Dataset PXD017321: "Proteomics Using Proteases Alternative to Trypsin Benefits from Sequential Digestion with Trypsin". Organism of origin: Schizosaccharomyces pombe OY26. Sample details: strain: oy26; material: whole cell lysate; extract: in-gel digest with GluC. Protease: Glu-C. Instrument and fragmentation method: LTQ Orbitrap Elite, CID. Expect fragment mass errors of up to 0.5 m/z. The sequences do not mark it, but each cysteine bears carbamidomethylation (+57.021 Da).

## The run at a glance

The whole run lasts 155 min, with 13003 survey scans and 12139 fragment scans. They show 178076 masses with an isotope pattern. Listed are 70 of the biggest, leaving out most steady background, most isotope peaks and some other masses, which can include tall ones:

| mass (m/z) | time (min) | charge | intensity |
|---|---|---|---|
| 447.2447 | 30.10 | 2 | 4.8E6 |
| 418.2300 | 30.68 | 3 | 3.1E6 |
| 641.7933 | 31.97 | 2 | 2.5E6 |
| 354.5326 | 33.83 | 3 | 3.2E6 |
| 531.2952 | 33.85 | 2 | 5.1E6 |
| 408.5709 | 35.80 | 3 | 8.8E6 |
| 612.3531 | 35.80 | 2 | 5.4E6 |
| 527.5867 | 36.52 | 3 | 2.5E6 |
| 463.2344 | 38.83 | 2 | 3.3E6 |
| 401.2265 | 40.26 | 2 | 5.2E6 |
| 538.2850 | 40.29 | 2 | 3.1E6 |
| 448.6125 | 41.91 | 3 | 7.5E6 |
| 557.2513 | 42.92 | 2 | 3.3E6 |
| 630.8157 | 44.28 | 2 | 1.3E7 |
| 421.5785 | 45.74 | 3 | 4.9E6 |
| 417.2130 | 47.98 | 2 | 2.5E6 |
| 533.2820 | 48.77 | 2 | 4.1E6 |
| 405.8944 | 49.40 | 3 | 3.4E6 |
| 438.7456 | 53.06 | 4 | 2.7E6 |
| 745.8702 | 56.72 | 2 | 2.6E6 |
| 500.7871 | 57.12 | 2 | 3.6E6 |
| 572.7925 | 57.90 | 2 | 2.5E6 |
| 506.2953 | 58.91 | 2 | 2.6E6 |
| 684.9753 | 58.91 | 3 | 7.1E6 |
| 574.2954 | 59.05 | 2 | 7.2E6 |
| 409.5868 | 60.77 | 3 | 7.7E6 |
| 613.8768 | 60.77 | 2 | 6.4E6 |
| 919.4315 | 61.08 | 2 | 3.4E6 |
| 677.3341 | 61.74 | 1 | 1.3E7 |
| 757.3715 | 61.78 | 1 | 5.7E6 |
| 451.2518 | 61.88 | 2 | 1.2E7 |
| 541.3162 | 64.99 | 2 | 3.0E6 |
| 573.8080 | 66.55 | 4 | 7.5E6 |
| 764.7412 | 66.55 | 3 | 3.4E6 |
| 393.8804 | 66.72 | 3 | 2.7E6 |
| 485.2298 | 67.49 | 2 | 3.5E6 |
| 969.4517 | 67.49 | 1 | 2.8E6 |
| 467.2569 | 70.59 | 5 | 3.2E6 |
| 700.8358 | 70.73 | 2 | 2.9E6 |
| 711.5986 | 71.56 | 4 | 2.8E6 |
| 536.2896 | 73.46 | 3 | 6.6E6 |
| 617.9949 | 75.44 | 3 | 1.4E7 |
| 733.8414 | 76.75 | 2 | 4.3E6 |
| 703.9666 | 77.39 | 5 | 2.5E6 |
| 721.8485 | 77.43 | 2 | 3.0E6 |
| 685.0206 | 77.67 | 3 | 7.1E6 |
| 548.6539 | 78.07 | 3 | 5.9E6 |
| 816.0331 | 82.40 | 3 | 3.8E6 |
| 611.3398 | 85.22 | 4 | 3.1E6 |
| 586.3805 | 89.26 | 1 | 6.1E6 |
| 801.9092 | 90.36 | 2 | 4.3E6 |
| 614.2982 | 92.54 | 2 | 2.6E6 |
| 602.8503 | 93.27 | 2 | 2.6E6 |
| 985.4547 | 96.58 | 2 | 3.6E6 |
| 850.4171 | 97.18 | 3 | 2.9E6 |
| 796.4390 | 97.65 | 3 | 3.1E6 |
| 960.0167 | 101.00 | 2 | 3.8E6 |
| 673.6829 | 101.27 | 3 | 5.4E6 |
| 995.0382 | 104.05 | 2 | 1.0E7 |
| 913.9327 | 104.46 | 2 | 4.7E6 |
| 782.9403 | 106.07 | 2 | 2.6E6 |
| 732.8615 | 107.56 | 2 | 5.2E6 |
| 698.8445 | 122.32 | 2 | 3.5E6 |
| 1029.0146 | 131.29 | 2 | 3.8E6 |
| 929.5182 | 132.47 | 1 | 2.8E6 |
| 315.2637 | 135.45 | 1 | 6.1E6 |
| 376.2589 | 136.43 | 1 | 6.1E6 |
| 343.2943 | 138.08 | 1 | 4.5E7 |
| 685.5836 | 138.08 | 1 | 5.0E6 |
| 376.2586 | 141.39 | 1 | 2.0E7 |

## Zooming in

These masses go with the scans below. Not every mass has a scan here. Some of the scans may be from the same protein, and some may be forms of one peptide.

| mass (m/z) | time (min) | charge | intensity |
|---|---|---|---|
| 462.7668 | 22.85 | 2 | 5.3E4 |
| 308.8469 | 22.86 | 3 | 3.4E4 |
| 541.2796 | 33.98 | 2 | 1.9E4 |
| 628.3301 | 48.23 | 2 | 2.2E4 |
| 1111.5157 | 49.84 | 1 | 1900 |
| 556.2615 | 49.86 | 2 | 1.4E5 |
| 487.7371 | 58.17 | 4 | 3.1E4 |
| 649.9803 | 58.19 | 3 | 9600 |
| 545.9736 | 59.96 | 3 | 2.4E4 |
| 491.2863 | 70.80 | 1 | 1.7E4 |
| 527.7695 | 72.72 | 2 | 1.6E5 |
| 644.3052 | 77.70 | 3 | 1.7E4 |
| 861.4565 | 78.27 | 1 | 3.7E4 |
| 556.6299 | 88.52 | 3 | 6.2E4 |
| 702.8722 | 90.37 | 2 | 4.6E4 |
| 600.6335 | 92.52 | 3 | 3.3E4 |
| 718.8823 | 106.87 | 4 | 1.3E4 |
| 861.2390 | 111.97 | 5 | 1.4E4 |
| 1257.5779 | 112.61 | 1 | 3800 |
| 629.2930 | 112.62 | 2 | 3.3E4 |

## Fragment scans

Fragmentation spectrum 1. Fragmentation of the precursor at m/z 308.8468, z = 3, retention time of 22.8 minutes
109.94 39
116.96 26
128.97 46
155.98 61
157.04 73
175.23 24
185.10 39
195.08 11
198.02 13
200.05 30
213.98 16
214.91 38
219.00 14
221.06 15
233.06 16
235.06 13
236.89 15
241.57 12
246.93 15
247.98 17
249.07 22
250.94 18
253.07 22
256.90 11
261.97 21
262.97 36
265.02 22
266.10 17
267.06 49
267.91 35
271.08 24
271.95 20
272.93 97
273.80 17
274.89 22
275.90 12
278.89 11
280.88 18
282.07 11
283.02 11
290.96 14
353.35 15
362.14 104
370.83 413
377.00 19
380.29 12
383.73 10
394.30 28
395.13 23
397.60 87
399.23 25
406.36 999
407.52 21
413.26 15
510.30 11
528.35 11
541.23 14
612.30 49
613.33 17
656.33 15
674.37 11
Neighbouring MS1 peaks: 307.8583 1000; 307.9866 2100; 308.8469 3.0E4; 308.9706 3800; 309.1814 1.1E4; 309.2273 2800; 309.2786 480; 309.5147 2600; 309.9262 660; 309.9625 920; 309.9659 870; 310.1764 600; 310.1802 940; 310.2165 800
Fragment ions: y1 at 155.98 | y5 at 612.30 | y6^2+ at 370.83 | y7^2+ at 406.36 | b2 at 185.10 | y2-NH3 at 267.06 | y6-NH3^2+ or y6-H2O^2+ at 362.14 | y7-H2O^2+ or y7-NH3^2+ at 397.60 | immonium H at 109.94 | y5 isotope at 613.33
ID: LAKAKEQH (secure)
Source protein: Glutathione S-transferase 2 (gst2, O59827)

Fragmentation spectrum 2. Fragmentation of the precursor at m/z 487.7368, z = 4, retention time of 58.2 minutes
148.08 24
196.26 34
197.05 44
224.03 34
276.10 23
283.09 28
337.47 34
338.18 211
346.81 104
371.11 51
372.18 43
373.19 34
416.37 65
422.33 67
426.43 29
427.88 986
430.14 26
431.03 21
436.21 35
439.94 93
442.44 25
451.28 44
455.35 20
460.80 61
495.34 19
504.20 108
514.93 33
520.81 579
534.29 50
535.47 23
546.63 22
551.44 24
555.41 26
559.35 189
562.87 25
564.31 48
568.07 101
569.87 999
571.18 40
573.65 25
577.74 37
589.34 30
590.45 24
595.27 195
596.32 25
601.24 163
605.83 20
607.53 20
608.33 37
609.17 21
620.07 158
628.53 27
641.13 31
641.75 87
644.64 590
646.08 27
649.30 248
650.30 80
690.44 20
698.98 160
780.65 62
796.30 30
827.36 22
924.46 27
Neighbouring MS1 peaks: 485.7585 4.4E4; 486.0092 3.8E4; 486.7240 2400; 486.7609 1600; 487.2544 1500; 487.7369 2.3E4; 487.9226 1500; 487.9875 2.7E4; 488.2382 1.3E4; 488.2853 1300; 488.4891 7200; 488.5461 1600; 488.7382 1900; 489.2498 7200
Fragment ions: y1 at 148.08 | y2 at 276.10 | y3 at 436.21 | y5^2+ at 346.81 | y7^2+ at 439.94 | y8^2+ at 504.20 | y9^2+ at 568.07 | y10^2+ at 641.75 | y10^3+ at 427.88 | y11^2+ at 698.98 | y12^3+ at 520.81 | y13^3+ at 569.87 | b14^3+ at 601.24 | b4-H2O at 534.29 | b5-H2O at 649.30 | b10-H2O^2+ at 620.07 | b4-H2O isotope at 535.47
ID: QIFYDFQKGEQKCKE (secure)
Source protein: Glutathione S-transferase 2 (gst2, O59827)

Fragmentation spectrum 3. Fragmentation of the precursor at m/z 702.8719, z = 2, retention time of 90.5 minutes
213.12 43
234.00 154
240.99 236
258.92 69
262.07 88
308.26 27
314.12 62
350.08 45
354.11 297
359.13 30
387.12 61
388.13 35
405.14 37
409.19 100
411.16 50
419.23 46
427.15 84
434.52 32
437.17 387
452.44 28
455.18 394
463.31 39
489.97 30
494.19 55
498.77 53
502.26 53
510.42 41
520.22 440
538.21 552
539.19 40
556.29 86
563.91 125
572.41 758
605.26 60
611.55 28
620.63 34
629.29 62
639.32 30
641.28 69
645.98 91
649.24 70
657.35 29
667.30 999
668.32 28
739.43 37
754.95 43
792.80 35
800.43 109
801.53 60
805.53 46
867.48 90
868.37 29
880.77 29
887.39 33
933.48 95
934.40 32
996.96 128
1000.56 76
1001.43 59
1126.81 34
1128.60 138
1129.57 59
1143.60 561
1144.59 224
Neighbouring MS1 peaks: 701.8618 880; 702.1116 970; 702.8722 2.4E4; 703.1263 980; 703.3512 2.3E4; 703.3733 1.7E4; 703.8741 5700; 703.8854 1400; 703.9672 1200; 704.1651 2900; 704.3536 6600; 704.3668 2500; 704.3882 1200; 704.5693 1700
Fragment ions: y3 at 405.14 | y5 at 605.26 | y8 at 933.48 | y10 at 1143.60 | y10^2+ at 572.41 | y11^2+ at 645.98 | b2 at 262.07 | b3 at 359.13 | b7 at 800.43 | b8 at 887.39 | b9 at 1000.56 | b10 at 1128.60 | y3-H2O at 387.12 | b4-NH3 at 455.18 | a2 at 234.00 | b7 isotope at 801.53 | y8 isotope at 934.40 | b9 isotope at 1001.43 | b10 isotope at 1129.57 | y10 isotope at 1144.59
ID: NFPIKLSSLQEE (secure)
Source protein: Uncharacterized Nudix hydrolase P35G2.12 (SPBP35G2.12, Q9P791)

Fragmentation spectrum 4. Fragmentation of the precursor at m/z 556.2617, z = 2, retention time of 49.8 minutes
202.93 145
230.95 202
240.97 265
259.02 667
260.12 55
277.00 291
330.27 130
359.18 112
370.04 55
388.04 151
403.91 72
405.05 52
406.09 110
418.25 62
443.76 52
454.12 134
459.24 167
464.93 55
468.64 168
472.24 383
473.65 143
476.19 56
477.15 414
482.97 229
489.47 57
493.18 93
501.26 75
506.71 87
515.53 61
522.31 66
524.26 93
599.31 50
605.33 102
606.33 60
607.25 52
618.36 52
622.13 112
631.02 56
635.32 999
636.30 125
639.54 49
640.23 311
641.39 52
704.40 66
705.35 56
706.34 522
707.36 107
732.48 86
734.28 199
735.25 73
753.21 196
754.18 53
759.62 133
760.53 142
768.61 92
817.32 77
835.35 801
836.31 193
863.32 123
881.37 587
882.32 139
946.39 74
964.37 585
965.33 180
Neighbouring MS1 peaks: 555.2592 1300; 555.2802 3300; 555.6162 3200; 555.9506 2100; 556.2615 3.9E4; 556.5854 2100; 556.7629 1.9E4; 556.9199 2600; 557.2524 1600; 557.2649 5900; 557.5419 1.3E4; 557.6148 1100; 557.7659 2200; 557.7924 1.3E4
Fragment ions: y2 at 277.00 | y3 at 406.09 | y4 at 477.15 | y5 at 640.23 | y6 at 753.21 | y7 at 881.37 | b2 at 230.95 | b3 at 359.18 | b4 at 472.24 | b5 at 635.32 | b6 at 706.34 | b7 at 835.35 | b8 at 964.37 | y2-H2O at 259.02 | y3-H2O at 388.04 | y7-H2O at 863.32 | b4-H2O at 454.12 | b5-NH3 at 618.36 | b7-H2O at 817.32 | b8-H2O at 946.39 | b5 isotope at 636.30 | y5 isotope at 641.39 | b6 isotope at 707.36 | y6 isotope at 754.18 | b7 isotope at 836.31 | y7 isotope at 882.32 | b8 isotope at 965.33
ID: TEKLYAEEE (secure)
Source protein: Probable anthranilate synthase component 1 (trp3, O94582)

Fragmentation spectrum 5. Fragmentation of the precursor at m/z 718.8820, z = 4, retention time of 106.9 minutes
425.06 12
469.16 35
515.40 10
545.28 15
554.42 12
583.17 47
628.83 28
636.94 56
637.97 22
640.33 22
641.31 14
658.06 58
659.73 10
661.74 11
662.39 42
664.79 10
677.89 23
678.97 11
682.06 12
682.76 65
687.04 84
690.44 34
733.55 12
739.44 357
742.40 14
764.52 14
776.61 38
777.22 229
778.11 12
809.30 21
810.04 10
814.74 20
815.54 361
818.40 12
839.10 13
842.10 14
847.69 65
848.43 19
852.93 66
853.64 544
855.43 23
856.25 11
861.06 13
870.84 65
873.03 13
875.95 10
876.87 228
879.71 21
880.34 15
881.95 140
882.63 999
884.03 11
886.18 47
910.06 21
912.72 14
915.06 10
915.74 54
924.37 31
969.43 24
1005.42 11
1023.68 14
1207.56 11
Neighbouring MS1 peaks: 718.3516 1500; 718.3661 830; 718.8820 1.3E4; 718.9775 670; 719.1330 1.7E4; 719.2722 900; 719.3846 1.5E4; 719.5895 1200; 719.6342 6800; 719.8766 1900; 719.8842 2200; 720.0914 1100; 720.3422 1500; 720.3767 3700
Fragment ions: -
ID: not identified

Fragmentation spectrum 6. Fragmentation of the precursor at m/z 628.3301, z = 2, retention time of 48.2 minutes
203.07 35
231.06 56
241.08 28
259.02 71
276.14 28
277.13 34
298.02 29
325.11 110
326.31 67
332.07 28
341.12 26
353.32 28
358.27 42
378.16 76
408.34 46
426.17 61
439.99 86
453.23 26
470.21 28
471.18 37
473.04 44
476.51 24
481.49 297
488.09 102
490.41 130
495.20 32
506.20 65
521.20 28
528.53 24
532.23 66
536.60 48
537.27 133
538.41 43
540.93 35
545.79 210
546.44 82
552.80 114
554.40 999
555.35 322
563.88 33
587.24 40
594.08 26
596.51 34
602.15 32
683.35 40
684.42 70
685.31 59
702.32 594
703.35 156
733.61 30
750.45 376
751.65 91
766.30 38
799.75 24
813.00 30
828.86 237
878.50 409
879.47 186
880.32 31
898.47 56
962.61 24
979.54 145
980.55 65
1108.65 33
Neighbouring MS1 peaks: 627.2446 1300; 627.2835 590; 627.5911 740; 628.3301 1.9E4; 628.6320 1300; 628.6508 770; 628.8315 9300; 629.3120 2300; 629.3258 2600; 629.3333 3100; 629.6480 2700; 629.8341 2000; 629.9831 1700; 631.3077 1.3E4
Fragment ions: y2 at 277.13 | y3 at 378.16 | y4 at 506.20 | y6 at 702.32 | y8 at 898.47 | b4 at 358.27 | b6 at 554.40 | b8 at 750.45 | b9 at 878.50 | b9^2+ at 439.99 | b10 at 979.54 | b10^2+ at 490.41 | b11 at 1108.65 | y2-H2O at 259.02 | y5-H2O at 587.24 | b4-NH3 at 341.12 | b6-NH3 at 537.27 | b10-NH3 at 962.61 | b11-H2O^2+ at 545.79 | b6-NH3 isotope at 538.41 | b6 isotope at 555.35 | y6 isotope at 703.35 | b9 isotope at 879.47 | b10 isotope at 980.55
ID: TGAKPVPVQTEE (secure)
Source protein: U3 small nucleolar ribonucleoprotein protein mpp10 (mpp10, O13910)

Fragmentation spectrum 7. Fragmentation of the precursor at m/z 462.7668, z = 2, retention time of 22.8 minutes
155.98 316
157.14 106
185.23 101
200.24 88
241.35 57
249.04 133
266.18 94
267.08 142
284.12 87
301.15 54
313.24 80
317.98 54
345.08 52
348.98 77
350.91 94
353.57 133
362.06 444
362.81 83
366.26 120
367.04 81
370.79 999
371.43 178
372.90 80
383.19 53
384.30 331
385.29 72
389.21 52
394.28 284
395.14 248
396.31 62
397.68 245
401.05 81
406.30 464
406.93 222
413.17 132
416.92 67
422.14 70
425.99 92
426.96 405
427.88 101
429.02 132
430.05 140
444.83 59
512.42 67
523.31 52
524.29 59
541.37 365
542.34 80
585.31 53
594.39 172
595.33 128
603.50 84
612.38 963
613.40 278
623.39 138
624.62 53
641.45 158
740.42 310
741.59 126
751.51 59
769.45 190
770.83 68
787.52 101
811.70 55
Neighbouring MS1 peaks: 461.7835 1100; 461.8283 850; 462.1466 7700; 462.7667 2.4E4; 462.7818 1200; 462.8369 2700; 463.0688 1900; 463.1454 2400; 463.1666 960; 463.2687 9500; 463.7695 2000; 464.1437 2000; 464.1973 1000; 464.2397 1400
Same neutral mass as scan 1, at another charge and at about the same time. Recurring here: scan 1's b2, y1, y5, y6^2+ and y7^2+.
Fragment ions: y1 at 155.98 | y2 at 284.12 | y3 at 413.17 | y4 at 541.37 | y5 at 612.38 | y6 at 740.42 | y6^2+ at 370.79 | y7^2+ at 406.30 | b2 at 185.23 | b3 at 313.24 | b4 at 384.30 | b5 at 512.42 | b6 at 641.45 | b7 at 769.45 | y2-H2O at 266.18 | y4-H2O at 523.31 | y4-NH3 at 524.29 | b4-H2O at 366.26 | b6-H2O at 623.39 | b7-H2O at 751.51 | b4 isotope at 385.29 | y4 isotope at 542.34 | y5 isotope at 613.40 | y6 isotope at 741.59
ID: LAKAKEQH (secure)
Source protein: Glutathione S-transferase 2 (gst2, O59827)

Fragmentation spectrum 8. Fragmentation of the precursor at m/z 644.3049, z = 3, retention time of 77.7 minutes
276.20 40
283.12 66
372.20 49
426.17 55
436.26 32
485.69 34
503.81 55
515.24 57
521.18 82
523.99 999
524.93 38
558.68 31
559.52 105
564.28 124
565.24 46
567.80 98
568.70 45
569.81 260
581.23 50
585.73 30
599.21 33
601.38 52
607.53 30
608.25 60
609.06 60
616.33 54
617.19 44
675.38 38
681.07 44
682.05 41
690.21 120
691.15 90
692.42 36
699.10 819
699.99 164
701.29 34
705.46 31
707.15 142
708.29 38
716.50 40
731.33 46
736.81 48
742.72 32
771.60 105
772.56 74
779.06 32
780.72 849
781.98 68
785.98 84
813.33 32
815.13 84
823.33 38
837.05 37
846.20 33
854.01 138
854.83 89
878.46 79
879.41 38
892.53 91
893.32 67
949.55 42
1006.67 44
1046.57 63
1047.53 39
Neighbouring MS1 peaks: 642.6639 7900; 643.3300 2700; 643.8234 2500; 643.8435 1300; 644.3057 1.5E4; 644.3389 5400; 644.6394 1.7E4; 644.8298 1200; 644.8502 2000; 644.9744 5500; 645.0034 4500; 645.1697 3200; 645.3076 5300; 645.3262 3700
Compared with scan 2, the neutral mass is about 17.03 Da lighter. Recurring here: scan 2's y2, y3, y8^2+, y9^2+, y11^2+ and y13^3+.
Fragment ions: y2 at 276.20 | y3 at 436.26 | y4 at 564.28 | y5 at 692.42 | y7 at 878.46 | y8^2+ at 503.81 | y9^2+ at 567.80 | y11^2+ at 699.10 | y12^2+ at 780.72 | y13^2+ at 854.01 | y13^3+ at 569.81 | b3 at 372.20 | b14^2+ at 892.53 | y12-H2O^2+ at 771.60 | y4 isotope at 565.24 | y7 isotope at 879.41
ID: [Gln->pyro-Glu]-QIFYDFQKGEQKCKE (secure)
Source protein: Glutathione S-transferase 2 (gst2, O59827)

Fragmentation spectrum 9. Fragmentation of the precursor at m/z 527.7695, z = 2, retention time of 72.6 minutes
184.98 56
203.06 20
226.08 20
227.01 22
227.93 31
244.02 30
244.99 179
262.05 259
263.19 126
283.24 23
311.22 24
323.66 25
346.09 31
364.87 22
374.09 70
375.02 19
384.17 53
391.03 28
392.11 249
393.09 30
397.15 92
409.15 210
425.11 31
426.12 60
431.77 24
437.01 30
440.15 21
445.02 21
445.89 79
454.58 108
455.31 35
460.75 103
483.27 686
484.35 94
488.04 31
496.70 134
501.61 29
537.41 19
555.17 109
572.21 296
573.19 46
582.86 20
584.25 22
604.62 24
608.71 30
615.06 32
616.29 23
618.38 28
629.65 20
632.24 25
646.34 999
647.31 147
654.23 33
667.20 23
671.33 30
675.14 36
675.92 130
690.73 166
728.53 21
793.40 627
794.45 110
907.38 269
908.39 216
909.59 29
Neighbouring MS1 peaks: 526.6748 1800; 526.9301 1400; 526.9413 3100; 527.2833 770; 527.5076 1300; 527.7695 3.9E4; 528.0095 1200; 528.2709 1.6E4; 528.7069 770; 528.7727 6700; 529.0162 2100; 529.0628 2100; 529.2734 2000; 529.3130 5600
Fragment ions: y2 at 262.05 | y3 at 409.15 | y4 at 572.21 | y5 at 671.33 | b3 at 384.17 | b4 at 483.27 | b5 at 646.34 | b6 at 793.40 | b6^2+ at 397.15 | b7 at 907.38 | y2-H2O at 244.02 | y2-NH3 at 244.99 | y3-H2O at 391.03 | y3-NH3 at 392.11 | y4-NH3 at 555.17 | y5-NH3 at 654.23 | a4 at 455.31 | a5 at 618.38 | y3-NH3 isotope at 393.09 | b4 isotope at 484.35 | y4 isotope at 573.19 | b5 isotope at 647.31 | b6 isotope at 794.45
ID: RLNVYFNE (secure)
Source protein: Tubulin beta chain (nda3, P05219)

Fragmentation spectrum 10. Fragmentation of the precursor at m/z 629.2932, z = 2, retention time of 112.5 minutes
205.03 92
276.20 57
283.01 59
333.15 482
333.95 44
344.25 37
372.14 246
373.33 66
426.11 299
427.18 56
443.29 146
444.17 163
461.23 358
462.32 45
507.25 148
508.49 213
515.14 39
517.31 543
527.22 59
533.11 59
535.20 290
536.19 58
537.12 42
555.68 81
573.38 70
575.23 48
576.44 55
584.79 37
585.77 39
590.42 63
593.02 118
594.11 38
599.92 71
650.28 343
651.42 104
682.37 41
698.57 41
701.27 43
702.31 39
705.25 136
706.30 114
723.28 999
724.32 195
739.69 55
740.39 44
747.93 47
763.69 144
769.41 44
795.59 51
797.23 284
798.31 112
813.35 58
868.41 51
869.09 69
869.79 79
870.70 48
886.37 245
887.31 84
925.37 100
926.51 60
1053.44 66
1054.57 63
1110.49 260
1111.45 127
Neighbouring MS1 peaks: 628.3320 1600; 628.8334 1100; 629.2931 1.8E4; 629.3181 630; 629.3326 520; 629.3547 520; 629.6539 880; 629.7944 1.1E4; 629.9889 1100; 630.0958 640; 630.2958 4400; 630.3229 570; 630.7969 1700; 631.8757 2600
Fragment ions: y2 at 205.03 | y3 at 333.15 | y4 at 461.23 | y6 at 723.28 | y7 at 886.37 | b3 at 372.14 | b4 at 535.20 | b5 at 650.28 | b6 at 797.23 | b7 at 925.37 | b8 at 1053.44 | b9 at 1110.49 | y4-H2O at 443.29 | y6-H2O at 705.25 | y7-H2O at 868.41 | a3 at 344.25 | a4 at 507.25 | a6 at 769.41 | y4-NH3 or y7^2+ at 444.17 | y8^2+ or b4-H2O at 517.31 | b3 isotope at 373.33 | y4 isotope at 462.32 | b4 isotope at 536.19 | b5 isotope at 651.42 | y6 isotope at 724.32 | b6 isotope at 798.31 | y7 isotope at 887.31 | b7 isotope at 926.51 | b9 isotope at 1111.45
ID: [Gln->pyro-Glu]-QIFYDFQKGE (secure)
Source protein: Glutathione S-transferase 2 (gst2, O59827)

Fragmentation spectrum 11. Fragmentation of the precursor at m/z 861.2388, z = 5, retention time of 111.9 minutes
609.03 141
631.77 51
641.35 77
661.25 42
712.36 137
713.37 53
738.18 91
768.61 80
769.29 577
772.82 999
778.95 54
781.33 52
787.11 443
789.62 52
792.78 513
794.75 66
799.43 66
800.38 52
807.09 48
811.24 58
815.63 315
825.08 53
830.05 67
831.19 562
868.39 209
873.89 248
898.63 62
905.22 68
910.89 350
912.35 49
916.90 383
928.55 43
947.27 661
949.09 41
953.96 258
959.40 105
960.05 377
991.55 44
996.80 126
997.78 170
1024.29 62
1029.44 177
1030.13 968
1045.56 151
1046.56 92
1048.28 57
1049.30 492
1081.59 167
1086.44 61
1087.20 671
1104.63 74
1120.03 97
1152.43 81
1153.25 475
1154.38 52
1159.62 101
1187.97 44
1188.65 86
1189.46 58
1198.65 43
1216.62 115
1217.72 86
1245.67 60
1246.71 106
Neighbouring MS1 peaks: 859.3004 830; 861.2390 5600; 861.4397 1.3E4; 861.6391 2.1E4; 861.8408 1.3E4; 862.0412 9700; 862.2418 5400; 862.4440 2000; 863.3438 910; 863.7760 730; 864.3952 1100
Fragment ions: -
ID: unknown

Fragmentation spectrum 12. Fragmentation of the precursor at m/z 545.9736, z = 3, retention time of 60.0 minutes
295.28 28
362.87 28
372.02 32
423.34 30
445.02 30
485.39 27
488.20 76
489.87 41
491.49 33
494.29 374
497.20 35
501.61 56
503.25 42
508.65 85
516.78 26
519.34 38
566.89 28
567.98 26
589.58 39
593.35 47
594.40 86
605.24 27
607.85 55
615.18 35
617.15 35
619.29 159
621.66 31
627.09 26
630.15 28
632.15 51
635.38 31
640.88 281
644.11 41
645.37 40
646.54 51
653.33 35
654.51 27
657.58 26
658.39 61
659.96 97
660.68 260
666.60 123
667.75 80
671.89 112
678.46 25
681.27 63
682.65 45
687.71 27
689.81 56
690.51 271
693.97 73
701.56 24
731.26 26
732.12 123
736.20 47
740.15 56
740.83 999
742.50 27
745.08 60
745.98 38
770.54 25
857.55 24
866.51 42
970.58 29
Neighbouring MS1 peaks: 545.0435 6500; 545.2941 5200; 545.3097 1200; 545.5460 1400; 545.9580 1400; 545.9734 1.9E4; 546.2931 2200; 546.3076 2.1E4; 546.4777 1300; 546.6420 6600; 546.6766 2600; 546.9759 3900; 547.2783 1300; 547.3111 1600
Fragment ions: -
ID: unidentified

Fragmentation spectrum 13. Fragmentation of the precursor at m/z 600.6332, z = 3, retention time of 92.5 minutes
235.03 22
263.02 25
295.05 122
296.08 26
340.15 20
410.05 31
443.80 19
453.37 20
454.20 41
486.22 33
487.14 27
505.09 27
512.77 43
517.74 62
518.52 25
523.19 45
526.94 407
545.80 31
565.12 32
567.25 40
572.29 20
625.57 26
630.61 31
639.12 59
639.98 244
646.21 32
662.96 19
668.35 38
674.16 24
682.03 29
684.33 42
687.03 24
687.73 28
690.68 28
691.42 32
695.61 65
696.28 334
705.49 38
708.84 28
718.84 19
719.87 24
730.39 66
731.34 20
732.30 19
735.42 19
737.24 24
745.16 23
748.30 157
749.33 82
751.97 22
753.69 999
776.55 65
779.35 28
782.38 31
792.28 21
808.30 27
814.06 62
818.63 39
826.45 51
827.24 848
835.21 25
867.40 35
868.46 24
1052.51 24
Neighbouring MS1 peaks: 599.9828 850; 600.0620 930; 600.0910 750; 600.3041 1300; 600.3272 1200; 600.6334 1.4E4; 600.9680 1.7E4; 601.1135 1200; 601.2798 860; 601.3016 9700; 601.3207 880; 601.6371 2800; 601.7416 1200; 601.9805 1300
Fragment ions: y2 at 295.05 | y3 at 410.05 | y4 at 523.19 | y6 at 748.30 | b5 at 567.25 | b9 at 1052.51 | b9^2+ at 526.94 | b12^2+ at 696.28 | b13^2+ at 753.69 | b14^2+ at 827.24 | y6 isotope at 749.33
ID: GKFSFKEEVPQLDFE (secure)
Source protein: Glutathione S-transferase 2 (gst2, O59827)

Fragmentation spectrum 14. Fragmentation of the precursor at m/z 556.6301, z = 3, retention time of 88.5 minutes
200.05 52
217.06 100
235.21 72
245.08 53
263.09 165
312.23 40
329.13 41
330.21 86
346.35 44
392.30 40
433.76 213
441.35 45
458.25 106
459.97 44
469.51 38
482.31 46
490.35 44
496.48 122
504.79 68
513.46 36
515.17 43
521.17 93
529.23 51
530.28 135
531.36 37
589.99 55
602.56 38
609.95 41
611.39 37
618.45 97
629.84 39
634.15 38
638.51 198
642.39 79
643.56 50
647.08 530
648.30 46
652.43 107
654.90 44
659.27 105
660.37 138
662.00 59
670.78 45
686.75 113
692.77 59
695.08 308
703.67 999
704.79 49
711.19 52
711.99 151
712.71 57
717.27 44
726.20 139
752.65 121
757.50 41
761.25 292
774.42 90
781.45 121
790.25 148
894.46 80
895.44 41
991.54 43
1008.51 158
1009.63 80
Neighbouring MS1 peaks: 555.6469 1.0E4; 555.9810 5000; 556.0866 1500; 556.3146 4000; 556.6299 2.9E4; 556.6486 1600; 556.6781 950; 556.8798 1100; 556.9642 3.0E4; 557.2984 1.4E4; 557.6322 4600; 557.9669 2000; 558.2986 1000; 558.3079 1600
Fragment ions: y3 at 346.35 | y4^2+ at 217.06 | y6 at 660.37 | y7 at 774.42 | y10^2+ at 589.99 | y11^2+ at 647.08 | y12^2+ at 703.67 | y13^2+ at 761.25 | b2 at 263.09 | b4 at 490.35 | b7 at 894.46 | b8 at 1008.51 | b8^2+ at 504.79 | b11^2+ at 662.00 | b12^2+ at 726.20 | b13^2+ at 790.25 | y5-H2O at 529.23 | y5-NH3 at 530.28 | y6-H2O at 642.39 | b2-H2O at 245.08 | b8-NH3 at 991.54 | a2 at 235.21 | b10^2+ or b5 at 618.45 | y5-NH3 isotope at 531.36 | b7 isotope at 895.44 | b8 isotope at 1009.63
ID: FDINKYLNINSKQA (secure)
Source protein: Uncharacterized protein C4C5.01 (SPAC4C5.01, O14165)

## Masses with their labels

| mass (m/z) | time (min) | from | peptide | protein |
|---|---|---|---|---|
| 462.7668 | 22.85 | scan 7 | LAKAKEQH | gst2 |
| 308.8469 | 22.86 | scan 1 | LAKAKEQH | gst2 |
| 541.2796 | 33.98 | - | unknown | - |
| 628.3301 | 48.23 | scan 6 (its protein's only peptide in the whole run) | TGAKPVPVQTEE | mpp10 (rests on one peptide) |
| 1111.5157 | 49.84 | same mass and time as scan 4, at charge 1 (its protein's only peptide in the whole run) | TEKLYAEEE | trp3 (rests on one peptide) |
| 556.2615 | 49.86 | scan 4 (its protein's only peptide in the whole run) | TEKLYAEEE | trp3 (rests on one peptide) |
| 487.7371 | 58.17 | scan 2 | QIFYDFQKGEQKCKE | gst2 |
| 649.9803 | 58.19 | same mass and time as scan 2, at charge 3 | QIFYDFQKGEQKCKE | gst2 |
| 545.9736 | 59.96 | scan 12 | unknown | - |
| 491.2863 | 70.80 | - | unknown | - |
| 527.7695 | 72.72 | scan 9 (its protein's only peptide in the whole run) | RLNVYFNE | nda3 (rests on one peptide) |
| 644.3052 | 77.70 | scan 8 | [Gln->pyro-Glu]-QIFYDFQKGEQKCKE | gst2 |
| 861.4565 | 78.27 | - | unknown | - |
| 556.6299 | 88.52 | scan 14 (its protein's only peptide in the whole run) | FDINKYLNINSKQA | SPAC4C5.01 (rests on one peptide) |
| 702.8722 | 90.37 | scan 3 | NFPIKLSSLQEE | SPBP35G2.12 |
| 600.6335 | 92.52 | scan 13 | GKFSFKEEVPQLDFE | gst2 |
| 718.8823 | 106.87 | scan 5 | unknown | - |
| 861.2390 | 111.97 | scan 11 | unknown | - |
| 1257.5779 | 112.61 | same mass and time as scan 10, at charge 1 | [Gln->pyro-Glu]-QIFYDFQKGE | gst2 |
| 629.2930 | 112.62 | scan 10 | [Gln->pyro-Glu]-QIFYDFQKGE | gst2 |

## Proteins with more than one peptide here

- Scans 1, 2, 7, 8, 10 and 13: 4 peptides of Glutathione S-transferase 2 (gst2, O59827). These scans cover residues 31-45, 183-197 and 223-230 of its 230 residues.